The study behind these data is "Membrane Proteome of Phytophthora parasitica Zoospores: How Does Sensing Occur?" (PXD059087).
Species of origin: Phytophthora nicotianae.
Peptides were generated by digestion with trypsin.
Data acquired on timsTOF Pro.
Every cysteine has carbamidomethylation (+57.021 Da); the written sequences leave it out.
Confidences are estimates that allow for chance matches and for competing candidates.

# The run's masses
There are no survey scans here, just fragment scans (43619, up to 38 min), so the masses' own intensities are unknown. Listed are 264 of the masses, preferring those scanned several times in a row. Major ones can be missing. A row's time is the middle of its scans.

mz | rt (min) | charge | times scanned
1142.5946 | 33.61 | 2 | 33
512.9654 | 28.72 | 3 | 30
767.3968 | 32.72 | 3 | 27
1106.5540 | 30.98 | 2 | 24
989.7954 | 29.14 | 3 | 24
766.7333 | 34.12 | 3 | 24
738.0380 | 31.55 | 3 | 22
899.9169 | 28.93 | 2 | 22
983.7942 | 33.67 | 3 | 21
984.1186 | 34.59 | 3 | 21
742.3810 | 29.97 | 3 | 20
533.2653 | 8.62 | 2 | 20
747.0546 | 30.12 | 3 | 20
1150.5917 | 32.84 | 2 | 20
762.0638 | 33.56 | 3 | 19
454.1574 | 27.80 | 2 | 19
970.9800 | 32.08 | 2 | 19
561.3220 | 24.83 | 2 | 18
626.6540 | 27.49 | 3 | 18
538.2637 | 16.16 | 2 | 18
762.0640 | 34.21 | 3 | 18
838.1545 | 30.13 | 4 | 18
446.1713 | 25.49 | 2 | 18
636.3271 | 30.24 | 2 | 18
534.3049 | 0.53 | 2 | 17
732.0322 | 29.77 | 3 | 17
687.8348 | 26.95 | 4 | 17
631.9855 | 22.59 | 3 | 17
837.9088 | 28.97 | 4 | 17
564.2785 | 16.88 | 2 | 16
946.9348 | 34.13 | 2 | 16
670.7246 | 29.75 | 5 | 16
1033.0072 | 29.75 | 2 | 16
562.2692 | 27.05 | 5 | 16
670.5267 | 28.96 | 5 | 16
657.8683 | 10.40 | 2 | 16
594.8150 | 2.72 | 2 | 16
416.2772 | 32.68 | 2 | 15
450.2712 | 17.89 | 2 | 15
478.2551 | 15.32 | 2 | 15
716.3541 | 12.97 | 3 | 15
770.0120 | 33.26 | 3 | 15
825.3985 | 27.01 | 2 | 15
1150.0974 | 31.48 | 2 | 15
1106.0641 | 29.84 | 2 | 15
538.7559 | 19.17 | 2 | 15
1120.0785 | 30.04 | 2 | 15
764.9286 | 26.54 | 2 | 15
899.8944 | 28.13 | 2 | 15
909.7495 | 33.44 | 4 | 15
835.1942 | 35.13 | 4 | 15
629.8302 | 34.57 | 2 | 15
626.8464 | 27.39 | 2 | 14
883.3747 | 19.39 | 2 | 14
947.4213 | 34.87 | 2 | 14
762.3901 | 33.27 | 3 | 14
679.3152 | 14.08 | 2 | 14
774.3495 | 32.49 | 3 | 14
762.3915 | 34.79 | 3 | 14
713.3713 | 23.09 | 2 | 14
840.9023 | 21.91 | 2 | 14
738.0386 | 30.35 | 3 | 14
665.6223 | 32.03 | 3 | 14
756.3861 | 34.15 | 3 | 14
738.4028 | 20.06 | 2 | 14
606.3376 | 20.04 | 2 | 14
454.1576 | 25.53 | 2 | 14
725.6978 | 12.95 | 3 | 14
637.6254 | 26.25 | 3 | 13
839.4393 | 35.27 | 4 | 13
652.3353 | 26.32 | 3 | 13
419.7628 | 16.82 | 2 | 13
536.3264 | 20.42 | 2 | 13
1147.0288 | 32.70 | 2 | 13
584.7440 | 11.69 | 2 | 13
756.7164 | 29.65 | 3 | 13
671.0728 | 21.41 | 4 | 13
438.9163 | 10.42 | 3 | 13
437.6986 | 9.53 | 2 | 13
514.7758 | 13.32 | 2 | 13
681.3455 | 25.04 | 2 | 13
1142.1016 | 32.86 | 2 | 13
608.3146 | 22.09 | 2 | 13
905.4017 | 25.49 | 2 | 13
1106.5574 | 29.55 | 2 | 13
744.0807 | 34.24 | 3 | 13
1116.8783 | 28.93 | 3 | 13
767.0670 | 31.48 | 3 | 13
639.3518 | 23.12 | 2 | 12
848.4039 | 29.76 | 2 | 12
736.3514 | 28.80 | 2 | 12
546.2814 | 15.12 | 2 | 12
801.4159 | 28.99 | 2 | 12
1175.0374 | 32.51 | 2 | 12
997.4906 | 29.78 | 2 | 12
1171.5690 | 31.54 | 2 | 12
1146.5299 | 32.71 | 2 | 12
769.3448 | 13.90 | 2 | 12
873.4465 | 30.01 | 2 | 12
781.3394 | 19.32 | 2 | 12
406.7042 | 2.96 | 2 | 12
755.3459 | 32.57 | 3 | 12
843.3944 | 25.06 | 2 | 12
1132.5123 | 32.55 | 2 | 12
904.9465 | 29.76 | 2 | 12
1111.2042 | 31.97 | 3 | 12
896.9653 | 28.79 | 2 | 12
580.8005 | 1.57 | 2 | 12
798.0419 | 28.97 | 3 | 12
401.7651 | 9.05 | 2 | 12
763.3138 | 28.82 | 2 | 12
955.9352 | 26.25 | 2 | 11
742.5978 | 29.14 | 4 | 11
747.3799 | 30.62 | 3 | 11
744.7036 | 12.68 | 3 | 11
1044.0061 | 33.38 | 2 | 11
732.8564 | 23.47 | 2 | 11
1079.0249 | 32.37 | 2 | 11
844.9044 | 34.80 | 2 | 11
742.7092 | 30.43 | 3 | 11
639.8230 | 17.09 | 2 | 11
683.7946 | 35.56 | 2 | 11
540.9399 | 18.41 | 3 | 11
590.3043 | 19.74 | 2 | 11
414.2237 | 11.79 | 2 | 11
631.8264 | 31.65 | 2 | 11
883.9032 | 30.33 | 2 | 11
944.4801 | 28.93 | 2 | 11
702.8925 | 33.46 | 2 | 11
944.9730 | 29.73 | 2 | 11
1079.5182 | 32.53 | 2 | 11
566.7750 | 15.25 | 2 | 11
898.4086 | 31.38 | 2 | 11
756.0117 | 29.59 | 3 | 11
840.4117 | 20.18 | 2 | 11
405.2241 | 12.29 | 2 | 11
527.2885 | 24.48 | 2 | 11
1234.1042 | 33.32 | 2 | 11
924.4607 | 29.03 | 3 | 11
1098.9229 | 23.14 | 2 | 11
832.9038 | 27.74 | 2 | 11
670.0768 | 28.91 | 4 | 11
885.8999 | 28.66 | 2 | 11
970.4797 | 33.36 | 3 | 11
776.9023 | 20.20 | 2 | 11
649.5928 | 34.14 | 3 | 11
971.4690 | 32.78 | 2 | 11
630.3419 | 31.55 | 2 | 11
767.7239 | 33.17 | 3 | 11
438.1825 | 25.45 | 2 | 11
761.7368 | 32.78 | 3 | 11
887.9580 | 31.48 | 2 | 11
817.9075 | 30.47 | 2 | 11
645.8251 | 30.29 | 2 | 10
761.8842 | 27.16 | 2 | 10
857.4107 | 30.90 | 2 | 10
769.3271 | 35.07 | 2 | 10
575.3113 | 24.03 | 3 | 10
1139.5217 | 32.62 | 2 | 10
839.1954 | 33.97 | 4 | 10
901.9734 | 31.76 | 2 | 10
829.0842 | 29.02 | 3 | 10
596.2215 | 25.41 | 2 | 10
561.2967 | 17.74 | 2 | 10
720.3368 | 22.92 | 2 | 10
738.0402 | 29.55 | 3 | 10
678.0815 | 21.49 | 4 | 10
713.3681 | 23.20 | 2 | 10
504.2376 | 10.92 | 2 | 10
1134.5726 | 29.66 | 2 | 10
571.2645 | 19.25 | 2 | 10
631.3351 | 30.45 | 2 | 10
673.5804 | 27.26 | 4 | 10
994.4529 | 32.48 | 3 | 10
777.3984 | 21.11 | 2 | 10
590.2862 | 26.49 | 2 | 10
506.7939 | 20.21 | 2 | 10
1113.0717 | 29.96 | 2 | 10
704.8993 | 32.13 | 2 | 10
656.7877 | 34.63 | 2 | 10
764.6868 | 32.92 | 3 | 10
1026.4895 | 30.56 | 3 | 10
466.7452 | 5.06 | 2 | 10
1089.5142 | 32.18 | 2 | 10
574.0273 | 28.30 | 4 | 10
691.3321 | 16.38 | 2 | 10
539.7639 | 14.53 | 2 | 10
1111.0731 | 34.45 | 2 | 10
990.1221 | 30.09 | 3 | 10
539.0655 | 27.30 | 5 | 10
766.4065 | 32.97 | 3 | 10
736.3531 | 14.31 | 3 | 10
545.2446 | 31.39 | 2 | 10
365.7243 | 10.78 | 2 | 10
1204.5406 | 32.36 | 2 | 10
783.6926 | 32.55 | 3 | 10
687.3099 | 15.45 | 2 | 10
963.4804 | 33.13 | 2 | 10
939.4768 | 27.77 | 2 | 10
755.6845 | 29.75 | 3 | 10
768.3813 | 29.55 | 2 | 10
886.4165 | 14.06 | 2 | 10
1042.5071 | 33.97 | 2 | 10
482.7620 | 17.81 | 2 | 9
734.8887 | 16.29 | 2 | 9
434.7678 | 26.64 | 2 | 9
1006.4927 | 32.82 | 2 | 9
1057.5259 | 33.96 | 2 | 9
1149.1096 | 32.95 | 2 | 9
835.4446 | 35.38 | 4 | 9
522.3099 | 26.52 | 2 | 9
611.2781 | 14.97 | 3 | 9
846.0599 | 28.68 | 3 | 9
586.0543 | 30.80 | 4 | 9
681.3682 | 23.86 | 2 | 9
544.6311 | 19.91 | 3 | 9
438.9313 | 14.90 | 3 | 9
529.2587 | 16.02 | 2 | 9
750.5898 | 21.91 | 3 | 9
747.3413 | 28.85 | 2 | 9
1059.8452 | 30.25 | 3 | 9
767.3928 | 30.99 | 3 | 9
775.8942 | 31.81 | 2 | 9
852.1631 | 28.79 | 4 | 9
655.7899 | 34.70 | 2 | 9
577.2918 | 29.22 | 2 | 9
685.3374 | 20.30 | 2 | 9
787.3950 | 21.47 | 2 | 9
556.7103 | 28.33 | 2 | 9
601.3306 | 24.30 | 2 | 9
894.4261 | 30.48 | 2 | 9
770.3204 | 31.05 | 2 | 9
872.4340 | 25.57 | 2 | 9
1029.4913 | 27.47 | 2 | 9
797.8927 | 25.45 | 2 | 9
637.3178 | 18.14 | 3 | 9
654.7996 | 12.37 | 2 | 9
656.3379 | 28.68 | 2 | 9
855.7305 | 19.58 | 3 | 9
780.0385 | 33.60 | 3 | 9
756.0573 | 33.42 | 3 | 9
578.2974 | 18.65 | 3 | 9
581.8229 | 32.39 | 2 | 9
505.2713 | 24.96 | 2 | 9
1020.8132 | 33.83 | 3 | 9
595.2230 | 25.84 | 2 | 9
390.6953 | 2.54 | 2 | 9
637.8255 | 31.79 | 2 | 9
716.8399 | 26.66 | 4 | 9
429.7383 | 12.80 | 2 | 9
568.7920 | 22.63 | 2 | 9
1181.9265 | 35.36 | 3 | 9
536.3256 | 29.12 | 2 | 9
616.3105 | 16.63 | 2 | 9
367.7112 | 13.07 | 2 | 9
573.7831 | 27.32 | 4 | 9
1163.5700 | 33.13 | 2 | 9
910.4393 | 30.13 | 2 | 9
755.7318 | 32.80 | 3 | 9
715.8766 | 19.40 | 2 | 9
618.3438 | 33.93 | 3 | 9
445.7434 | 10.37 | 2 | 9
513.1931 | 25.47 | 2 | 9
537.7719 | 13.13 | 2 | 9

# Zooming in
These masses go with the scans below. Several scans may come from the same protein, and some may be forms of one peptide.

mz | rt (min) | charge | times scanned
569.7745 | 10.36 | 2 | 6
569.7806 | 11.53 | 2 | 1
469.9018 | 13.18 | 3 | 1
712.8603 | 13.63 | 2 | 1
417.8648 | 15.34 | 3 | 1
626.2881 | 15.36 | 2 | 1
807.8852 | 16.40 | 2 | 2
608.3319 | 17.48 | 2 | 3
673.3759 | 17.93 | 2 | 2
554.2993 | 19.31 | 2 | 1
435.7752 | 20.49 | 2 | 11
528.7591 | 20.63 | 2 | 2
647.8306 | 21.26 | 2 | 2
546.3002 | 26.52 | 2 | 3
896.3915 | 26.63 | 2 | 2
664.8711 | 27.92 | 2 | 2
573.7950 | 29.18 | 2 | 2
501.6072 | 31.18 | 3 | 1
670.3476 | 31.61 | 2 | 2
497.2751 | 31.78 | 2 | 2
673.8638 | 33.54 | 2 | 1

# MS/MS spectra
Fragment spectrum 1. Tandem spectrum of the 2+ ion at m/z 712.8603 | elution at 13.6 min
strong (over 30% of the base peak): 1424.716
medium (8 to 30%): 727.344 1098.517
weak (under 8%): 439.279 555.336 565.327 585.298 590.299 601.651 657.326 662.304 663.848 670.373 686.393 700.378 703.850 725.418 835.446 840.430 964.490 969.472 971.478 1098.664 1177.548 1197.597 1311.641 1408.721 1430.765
Proposed peptides:
- INVEELHETANR	0.99
Peak labels: 1098.52 (y9), 727.34 (y6), 1197.60 (y10), 969.47 (y8), 1311.64 (y11), 840.43 (y7), 964.49 (b8), 590.30 (y5), 835.45 (b7), 585.30 (b5), 703.85 (parent-H2O++)

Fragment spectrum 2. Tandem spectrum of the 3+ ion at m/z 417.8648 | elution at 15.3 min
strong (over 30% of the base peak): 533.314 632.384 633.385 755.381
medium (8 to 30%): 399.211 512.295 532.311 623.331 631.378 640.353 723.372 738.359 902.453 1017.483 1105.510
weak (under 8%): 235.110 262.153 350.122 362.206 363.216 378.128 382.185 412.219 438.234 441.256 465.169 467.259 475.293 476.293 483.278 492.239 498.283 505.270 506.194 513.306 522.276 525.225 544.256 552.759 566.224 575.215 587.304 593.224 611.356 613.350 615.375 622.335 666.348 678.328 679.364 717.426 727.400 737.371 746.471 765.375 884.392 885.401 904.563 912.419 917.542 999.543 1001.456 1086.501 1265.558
Proposed peptides:
- FSDFDQLHSR	0.99
Peak labels: 755.38 (y6), 902.45 (y7), 640.35 (y5), 1017.48 (y8), 512.30 (y4), 399.21 (y3), 738.36 (y6-NH3), 623.33 (y5-NH3), 552.76 (y9++), 1086.50 (y9-H2O), 378.13 (internal-DFD), 737.37 (y6-H2O), 235.11 (b2), 382.19 (y3-NH3), 622.34 (y5-H2O), 262.15 (y2)

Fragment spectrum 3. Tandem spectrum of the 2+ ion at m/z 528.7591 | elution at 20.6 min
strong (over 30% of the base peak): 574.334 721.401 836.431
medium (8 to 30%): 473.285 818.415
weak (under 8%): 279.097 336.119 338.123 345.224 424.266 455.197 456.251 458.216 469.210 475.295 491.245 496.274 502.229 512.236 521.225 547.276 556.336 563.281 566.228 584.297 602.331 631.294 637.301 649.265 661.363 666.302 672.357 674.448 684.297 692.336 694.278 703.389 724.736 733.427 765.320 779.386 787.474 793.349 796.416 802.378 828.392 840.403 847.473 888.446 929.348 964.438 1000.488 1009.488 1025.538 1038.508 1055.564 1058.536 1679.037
Proposed peptides:
- GYDFTQVAR	0.99
Peak labels: 836.43 (y7), 721.40 (y6), 574.33 (y5), 473.29 (y4), 818.42 (y7-H2O), 336.12 (b3), 345.22 (y3), 279.10 (internal-YD), 703.39 (y6-H2O), 456.25 (y4-NH3), 566.23 (b5-H2O), 793.35 (b7-H2O), 491.25 (y8-H2O++), 694.28 (b6-H2O)

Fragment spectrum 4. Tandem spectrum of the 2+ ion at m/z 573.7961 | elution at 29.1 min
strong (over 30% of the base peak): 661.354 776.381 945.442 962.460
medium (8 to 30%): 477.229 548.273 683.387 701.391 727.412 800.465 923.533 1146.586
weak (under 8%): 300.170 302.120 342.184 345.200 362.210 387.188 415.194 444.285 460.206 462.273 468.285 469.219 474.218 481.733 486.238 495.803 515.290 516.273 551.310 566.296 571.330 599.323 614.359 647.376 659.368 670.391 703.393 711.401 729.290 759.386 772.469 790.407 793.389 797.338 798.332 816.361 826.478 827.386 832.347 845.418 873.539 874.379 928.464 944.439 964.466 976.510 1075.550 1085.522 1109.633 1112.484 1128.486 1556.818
Proposed peptides:
- AIWDLADQSK	0.99
Peak labels: 962.46 (y8), 776.38 (y7), 945.44 (y8-NH3), 661.35 (y6), 548.27 (y5), 477.23 (y4), 1146.59 (parent), 486.24 (b4), 944.44 (y8-H2O), 300.17 (internal-IW), 481.73 (y8++), 1075.55 (y9), 599.32 (b5), 362.21 (y3), 571.33 (a5), 460.21 (y4-NH3)

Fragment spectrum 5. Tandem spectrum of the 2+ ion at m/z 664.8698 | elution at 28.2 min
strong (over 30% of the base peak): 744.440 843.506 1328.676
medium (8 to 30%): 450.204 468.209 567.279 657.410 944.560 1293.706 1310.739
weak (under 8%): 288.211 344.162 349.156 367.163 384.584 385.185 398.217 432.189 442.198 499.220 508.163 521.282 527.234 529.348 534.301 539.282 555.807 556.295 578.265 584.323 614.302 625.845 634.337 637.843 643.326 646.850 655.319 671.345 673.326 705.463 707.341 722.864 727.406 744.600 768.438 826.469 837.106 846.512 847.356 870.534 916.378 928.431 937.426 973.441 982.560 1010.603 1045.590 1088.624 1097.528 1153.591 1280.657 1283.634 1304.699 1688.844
Proposed peptides:
- (pyro)-QATTTVSQQILR	0.99
Peak labels: 744.44 (y6), 843.51 (y7), 944.56 (y8), 468.21 (b5-H2O), 567.28 (b6-H2O), 657.41 (y5), 529.35 (y4), 367.16 (b4-H2O), 1045.59 (y9), 727.41 (y6-NH3), 928.43 (b9), 826.47 (y7-NH3)

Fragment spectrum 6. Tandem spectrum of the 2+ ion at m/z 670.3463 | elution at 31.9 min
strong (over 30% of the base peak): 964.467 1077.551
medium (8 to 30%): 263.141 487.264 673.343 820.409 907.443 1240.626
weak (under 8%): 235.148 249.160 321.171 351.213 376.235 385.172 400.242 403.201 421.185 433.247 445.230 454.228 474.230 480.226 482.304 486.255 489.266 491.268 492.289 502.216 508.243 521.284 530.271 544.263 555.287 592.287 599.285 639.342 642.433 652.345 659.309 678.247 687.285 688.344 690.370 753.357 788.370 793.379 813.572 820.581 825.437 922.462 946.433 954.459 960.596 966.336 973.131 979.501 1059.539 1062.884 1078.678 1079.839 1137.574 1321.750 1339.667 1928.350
Proposed peptides:
- VYLGSFWSQPR	0.99
Peak labels: 964.47 (y8), 1077.55 (y9), 907.44 (y7), 820.41 (y6), 673.34 (y5), 1240.63 (y10), 487.26 (y4), 263.14 (b2), 530.27 (y9-H2O++), 235.15 (a2), 433.25 (b4), 454.23 (y7++), 1059.54 (y9-H2O), 474.23 (y8-NH3++), 421.19 (internal-SFW), 922.46 (b8-H2O)

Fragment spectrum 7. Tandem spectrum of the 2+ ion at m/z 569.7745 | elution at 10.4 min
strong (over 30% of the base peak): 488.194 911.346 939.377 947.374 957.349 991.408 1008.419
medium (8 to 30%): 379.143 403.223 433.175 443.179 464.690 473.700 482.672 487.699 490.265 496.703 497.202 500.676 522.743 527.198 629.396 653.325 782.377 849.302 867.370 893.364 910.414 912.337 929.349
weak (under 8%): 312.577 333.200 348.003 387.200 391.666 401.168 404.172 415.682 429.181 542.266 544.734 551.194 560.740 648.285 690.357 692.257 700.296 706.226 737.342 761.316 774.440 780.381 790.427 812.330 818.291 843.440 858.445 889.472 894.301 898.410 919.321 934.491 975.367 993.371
Proposed peptides:
- EVQEYSVER	0.75
- something unlisted	0.25
Peak labels: 910.41 (y7), 653.33 (y5), 782.38 (y6), 403.22 (y3), 490.27 (y4)

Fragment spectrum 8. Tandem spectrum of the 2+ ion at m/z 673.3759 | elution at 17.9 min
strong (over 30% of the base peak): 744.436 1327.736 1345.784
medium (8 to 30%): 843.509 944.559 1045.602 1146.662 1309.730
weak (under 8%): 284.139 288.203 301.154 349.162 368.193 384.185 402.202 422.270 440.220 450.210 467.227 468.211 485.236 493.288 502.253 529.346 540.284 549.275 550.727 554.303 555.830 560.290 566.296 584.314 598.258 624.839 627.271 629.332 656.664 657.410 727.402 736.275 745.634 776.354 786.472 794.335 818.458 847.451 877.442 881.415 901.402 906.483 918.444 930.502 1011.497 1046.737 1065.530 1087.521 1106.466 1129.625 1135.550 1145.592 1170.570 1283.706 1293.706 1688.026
Compared with scan 5, the neutral mass is about 17.01 Da heavier. The peaks in common include that scan's y4, y5, y6, y7, y8 and y9.
Proposed peptides:
- QATTTVSQQILR	0.99
Peak labels: 744.44 (y6), 944.56 (y8), 843.51 (y7), 1146.66 (y10), 1045.60 (y9), 657.41 (y5), 727.40 (y6-NH3), 584.31 (b6-H2O), 485.24 (b5-H2O), 529.35 (y4), 301.15 (b3), 1129.63 (y10-NH3), 288.20 (y2), 402.20 (b4), 384.19 (b4-H2O)

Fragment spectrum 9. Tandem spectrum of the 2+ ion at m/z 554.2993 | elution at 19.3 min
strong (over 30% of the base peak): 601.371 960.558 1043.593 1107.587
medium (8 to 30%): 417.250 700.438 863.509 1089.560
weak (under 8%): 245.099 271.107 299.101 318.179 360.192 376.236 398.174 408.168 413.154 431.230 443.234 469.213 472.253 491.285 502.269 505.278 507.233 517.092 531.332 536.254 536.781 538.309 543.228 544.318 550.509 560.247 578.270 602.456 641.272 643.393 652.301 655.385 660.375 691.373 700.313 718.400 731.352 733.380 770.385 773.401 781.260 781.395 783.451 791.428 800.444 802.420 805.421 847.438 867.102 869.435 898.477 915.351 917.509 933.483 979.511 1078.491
Proposed peptides:
- M(ox)PYVALVGNK	0.99
Peak labels: 960.56 (y9), 601.37 (y6), 863.51 (y8), 700.44 (y7), 417.25 (y4), 318.18 (y3), 578.27 (b5), 507.23 (b4), 443.23 (b4-CH4SO), 360.19 (internal-PYV), 408.17 (b3), 847.44 (b8), 544.32 (internal-PYVAL), 431.23 (internal-PYVA), 245.10 (b2), 783.45 (b8-CH4SO)

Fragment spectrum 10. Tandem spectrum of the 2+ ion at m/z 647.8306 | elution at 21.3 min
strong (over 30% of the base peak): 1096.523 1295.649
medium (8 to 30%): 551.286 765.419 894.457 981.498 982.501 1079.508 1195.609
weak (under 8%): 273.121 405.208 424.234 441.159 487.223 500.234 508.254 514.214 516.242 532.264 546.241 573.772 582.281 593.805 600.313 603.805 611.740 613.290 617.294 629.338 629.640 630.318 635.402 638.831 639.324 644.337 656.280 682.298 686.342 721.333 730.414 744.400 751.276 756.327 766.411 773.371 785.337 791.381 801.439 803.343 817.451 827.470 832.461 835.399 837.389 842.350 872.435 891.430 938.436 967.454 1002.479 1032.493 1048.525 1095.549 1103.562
Proposed peptides:
- VVDSETIQEFK	0.99
Peak labels: 1096.52 (y9), 551.29 (y4), 894.46 (y7), 765.42 (y6), 981.50 (y8), 639.32 (parent-NH3++), 872.44 (b8), 613.29 (b6-H2O), 638.83 (parent-H2O++)

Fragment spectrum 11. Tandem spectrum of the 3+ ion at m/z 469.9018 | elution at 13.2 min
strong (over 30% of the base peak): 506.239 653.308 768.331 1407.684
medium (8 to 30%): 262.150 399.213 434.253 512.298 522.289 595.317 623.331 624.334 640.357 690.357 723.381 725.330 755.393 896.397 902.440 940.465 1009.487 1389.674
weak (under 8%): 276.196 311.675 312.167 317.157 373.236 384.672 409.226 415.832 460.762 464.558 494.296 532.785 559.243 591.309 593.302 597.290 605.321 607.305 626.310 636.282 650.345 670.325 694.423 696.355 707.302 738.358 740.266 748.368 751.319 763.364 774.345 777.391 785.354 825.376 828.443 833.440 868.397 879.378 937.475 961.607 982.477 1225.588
Against scan 2, this peptide measures about 156.11 Da heavier. The peaks in common include scan 2's y2, y3, y4 and y5.
Proposed peptides:
- RFSDFDQLHSR	0.99
Peak labels: 1407.68 (parent), 768.33 (b6), 506.24 (b4), 653.31 (b5), 896.40 (b7), 512.30 (y4), 399.21 (y3), 640.36 (y5), 1009.49 (b8), 262.15 (y2), 623.33 (y5-NH3), 312.17 (y5-NH3++), 384.67 (b6++), 738.36 (y6-NH3), 868.40 (a7), 311.68 (y5-H2O++), 636.28 (b5-NH3)

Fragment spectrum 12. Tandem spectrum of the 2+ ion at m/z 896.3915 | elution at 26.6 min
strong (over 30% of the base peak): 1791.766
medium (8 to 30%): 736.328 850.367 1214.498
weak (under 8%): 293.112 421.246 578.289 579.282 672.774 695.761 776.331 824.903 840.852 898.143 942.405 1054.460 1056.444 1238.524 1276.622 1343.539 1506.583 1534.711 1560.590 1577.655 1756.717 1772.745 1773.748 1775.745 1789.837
Proposed peptides:
- LTAYECGFNPYDDAR	0.99
Peak labels: 1791.77 (parent), 736.33 (y6), 850.37 (y7), 1214.50 (y10), 1577.66 (y13), 1343.54 (y11), 1054.46 (y9), 1056.44 (b9), 942.41 (b8), 1506.58 (y12), 578.29 (b5), 1560.59 (y13-NH3)

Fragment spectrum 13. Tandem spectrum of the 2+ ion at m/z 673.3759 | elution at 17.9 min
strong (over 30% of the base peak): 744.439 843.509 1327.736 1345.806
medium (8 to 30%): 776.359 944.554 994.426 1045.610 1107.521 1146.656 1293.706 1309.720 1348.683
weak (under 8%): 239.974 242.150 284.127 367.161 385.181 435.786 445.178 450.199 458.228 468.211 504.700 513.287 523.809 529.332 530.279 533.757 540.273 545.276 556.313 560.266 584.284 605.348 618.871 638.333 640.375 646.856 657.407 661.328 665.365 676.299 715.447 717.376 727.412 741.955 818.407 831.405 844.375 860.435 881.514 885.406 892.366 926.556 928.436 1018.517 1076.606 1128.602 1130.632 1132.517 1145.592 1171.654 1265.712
Same precursor as scan 8 and at about the same time. Recurring here: scan 8's y5, y6, y7, y8, y9 and y10.
Proposed peptides:
- QATTTVSQQILR	0.99
Peak labels: 744.44 (y6), 843.51 (y7), 1045.61 (y9), 1146.66 (y10), 944.55 (y8), 657.41 (y5), 926.56 (y8-H2O), 928.44 (b9-NH3), 1171.65 (b11), 727.41 (y6-NH3), 640.38 (y5-NH3), 284.13 (b3-NH3)

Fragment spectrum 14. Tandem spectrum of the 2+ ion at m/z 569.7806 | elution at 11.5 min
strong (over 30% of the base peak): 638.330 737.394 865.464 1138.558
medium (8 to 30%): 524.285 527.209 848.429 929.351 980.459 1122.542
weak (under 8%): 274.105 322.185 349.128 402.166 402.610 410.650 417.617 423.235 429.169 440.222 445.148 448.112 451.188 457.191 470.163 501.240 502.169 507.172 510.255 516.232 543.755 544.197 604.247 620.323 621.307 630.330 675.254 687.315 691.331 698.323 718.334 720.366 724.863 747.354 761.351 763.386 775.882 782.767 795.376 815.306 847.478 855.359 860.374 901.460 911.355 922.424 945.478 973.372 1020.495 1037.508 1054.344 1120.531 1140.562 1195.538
Proposed peptides:
- TGDQVNTTFR	0.99
Peak labels: 1138.56 (parent), 638.33 (y5), 737.39 (y6), 865.46 (y7), 524.29 (y4), 848.43 (y7-NH3), 501.24 (b5), 720.37 (y6-NH3), 621.31 (y5-NH3), 1037.51 (y9), 402.17 (b4), 322.19 (y2), 1020.50 (y9-NH3), 423.24 (y3), 510.26 (y9-H2O++), 620.32 (y5-H2O), 698.32 (b7-H2O), 274.11 (b3)

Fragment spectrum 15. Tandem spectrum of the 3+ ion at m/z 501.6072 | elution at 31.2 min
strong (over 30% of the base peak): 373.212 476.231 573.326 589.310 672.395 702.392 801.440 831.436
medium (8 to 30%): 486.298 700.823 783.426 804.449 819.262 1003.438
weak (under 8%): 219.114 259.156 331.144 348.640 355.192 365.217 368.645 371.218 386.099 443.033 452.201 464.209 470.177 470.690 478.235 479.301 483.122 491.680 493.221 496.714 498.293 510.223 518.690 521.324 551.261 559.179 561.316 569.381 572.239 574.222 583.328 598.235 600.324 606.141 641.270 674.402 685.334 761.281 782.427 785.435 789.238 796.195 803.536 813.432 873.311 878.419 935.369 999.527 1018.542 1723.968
Proposed peptides:
- RFGDLIEVSLPEK	0.90
Peak labels: 589.31 (b5), 801.44 (y7), 476.23 (b4), 672.40 (y6), 702.39 (b6), 831.44 (b7), 573.33 (y5), 373.21 (y3), 783.43 (y7-H2O), 486.30 (y4), 813.43 (b7-H2O), 674.40 (a6), 561.32 (a5), 355.19 (y3-H2O), 999.53 (b9-H2O), 600.32 (y11++)

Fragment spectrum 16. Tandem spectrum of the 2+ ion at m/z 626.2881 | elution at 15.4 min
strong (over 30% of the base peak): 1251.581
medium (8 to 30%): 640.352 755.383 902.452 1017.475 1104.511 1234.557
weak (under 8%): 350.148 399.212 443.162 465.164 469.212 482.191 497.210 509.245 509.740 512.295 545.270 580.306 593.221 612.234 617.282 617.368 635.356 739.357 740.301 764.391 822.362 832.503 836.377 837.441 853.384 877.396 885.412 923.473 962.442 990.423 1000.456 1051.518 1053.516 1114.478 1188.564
The same neutral mass as scan 2, in a different charge state and at about the same time. Recurring here: scan 2's y3, y4, y5, y6, y7 and y8.
Proposed peptides:
- FSDFDQLHSR	0.90
Peak labels: 1251.58 (parent), 1104.51 (y9), 902.45 (y7), 755.38 (y6), 1017.48 (y8), 640.35 (y5), 617.28 (parent-H2O++), 399.21 (y3), 512.30 (y4), 962.44 (a8), 990.42 (b8), 612.23 (b5), 1000.46 (y8-NH3), 740.30 (b6), 509.25 (y8++), 465.16 (internal-SDFD), 853.38 (b7), 469.21 (a4), 497.21 (b4), 885.41 (y7-NH3)

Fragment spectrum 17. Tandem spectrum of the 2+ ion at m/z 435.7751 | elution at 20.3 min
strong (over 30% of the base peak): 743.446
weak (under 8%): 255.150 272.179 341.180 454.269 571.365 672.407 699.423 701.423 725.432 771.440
Proposed peptides: no peptide assigned

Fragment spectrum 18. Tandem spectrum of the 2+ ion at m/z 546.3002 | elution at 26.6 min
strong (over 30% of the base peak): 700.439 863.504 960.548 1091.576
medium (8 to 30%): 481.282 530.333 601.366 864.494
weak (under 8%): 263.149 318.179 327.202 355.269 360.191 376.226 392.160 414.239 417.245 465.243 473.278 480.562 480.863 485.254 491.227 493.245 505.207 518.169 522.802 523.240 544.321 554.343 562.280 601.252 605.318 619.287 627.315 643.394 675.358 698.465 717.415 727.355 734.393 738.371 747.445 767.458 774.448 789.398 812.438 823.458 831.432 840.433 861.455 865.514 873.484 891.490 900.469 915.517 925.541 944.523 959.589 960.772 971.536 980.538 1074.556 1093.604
Relative to scan 9, this peptide measures about 16.00 Da lighter. The peaks in common include that scan's y3, y4, y6, y7, y8 and y9. Moved by the same mass: scan 9's b3 to 392.16, b4 to 491.23, b5 to 562.28, b8 to 831.43.
Proposed peptides:
- MPYVALVGNK	0.99
Peak labels: 960.55 (y9), 863.50 (y8), 700.44 (y7), 601.37 (y6), 530.33 (y5), 417.25 (y4), 392.16 (b3), 318.18 (y3), 491.23 (b4), 360.19 (internal-PYV), 562.28 (b5), 675.36 (b6), 831.43 (b8)

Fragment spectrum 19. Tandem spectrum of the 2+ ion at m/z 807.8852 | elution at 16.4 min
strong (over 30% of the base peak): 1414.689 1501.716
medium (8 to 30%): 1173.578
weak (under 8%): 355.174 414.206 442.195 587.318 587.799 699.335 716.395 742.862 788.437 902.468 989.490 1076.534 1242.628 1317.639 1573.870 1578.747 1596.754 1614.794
Proposed peptides:
- (ac)-ASPGSPSSDAQQEAIK	0.99
Peak labels: 1414.69 (y14), 1501.72 (y15), 1173.58 (y11), 989.49 (y9), 442.20 (b5), 1076.53 (y10), 699.34 (y14-NH3++), 716.40 (y6), 1317.64 (y13), 902.47 (y8)

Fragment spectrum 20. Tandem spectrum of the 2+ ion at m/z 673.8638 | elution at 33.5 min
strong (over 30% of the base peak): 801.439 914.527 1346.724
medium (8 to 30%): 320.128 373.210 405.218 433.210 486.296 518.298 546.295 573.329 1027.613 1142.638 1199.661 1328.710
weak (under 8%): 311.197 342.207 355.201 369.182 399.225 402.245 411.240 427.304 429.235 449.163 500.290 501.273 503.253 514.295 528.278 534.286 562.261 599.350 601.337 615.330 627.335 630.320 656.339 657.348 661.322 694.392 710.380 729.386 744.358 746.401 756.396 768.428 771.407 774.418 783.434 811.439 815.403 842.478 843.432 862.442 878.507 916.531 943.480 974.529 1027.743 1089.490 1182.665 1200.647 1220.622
Compared with scan 15, the neutral mass is about 156.09 Da lighter. The peaks in common include that scan's y3, y4, y5 and y7. Moved by the same mass: that scan's b6 to 546.30 (b5 here).
Proposed peptides:
- FGDLIEVSLPEK	0.99
Peak labels: 801.44 (y7), 914.53 (y8), 1346.72 (parent), 573.33 (y5), 320.13 (b3), 373.21 (y3), 433.21 (b4), 1027.61 (y9), 1199.66 (y11), 518.30 (a5), 486.30 (y4), 546.30 (b5), 1142.64 (y10), 405.22 (a4), 528.28 (b5-H2O), 783.43 (y7-H2O), 974.53 (b9), 774.42 (b7), 843.43 (b8-H2O), 342.21 (internal-DLI), 399.23 (internal-GDLI), 355.20 (y3-H2O), 756.40 (b7-H2O), 429.24 (internal-IEVS)

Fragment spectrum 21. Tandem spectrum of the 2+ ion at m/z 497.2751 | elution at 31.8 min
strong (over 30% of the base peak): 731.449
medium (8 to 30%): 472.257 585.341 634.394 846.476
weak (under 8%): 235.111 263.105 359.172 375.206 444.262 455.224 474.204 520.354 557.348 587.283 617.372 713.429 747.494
Proposed peptides:
- FDPNFLIK	0.99
Peak labels: 731.45 (y6), 846.48 (y7), 634.39 (y5), 472.26 (internal-PNFL), 585.34 (internal-PNFLI), 359.17 (internal-PNF), 235.11 (a2), 520.35 (y4), 474.20 (b4), 375.21 (internal-NFL), 617.37 (y5-NH3), 263.11 (b2)

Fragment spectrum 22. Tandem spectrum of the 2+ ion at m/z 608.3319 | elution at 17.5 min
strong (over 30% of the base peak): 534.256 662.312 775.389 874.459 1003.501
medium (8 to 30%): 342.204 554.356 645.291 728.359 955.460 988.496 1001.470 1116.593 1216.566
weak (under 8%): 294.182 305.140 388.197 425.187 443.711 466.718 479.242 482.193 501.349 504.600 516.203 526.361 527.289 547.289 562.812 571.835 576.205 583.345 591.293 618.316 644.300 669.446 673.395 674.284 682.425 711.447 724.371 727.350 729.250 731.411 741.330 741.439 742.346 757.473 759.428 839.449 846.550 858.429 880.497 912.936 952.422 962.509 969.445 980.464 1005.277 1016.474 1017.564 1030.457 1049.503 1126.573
Proposed peptides:
- VIEVLQGQSDK	0.99
Peak labels: 1003.50 (y9), 874.46 (y8), 662.31 (y6), 775.39 (y7), 534.26 (y5), 1116.59 (y10), 645.29 (y6-NH3), 342.20 (b3), 554.36 (b5), 644.30 (y6-H2O), 388.20 (y7++), 682.43 (b6), 526.36 (a5)

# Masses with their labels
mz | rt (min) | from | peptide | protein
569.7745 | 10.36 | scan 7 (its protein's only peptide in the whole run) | EVQEYSVER (uncertain) | dolichyl-phosphate beta-glucosyltransferase (W2FRL6), if the peptide is right (rests on one peptide)
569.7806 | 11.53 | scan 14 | TGDQVNTTFR | Ras-related protein Rab-28 (A0A0W8BYM0)
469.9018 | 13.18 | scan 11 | RFSDFDQLHSR | PX domain-containing protein (W2NRZ0)
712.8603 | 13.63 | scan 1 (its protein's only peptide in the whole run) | INVEELHETANR | Exocyst complex component Sec3 PIP2-binding N-terminal domain-containing protein (W2LX71) (rests on one peptide)
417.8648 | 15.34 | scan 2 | FSDFDQLHSR | PX domain-containing protein (W2NRZ0)
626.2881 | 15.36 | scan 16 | FSDFDQLHSR | PX domain-containing protein (W2NRZ0)
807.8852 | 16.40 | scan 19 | (ac)-ASPGSPSSDAQQEAIK | ADP-ribosylation factor GTPase-activating protein AGD13 (A0A0W8C6J3)
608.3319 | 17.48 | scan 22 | VIEVLQGQSDK | Calmodulin (W2LSG5)
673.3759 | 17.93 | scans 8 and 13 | QATTTVSQQILR | Calmodulin (W2LSG5)
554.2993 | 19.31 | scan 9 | M(ox)PYVALVGNK | Ras-related protein Rab-28 (A0A0W8BYM0)
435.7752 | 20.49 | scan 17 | not assigned | -
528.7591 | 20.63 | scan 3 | GYDFTQVAR | Calmodulin (W2LSG5)
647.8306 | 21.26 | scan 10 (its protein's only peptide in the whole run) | VVDSETIQEFK | Replication factor A protein 3 (W2I0H0) (rests on one peptide)
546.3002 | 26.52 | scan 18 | MPYVALVGNK | Ras-related protein Rab-28 (A0A0W8BYM0)
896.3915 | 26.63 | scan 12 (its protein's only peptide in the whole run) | LTAYECGFNPYDDAR | nad3 (rests on one peptide)
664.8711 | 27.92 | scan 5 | (pyro)-QATTTVSQQILR | Calmodulin (W2LSG5)
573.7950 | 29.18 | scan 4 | AIWDLADQSK | Calmodulin (W2LSG5)
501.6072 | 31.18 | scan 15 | RFGDLIEVSLPEK | PX domain-containing protein (W2NRZ0)
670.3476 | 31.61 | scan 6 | VYLGSFWSQPR | Calmodulin (W2LSG5)
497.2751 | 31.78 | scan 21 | FDPNFLIK | PX domain-containing protein (W2NRZ0)
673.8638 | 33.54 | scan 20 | FGDLIEVSLPEK | PX domain-containing protein (W2NRZ0)

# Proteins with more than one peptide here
- Scans 2, 11, 15, 16, 20 and 21: 5 peptides of PX domain-containing protein (L914_04877, W2NRZ0). These scans cover residues 38-48, 52-64 and 70-77 of its 303 residues.
- Scans 3, 4, 5, 6, 8, 13 and 22: 5 peptides of Calmodulin (L917_02847, W2LSG5). These scans cover residues 184-192, 219-229, 268-278 and 494-515 of its 575 residues.
- Scans 9, 14 and 18: 2 peptides of Ras-related protein Rab-28 (AM587_10015244, A0A0W8BYM0). These scans cover residues 134-143 and 175-184 of its 237 residues.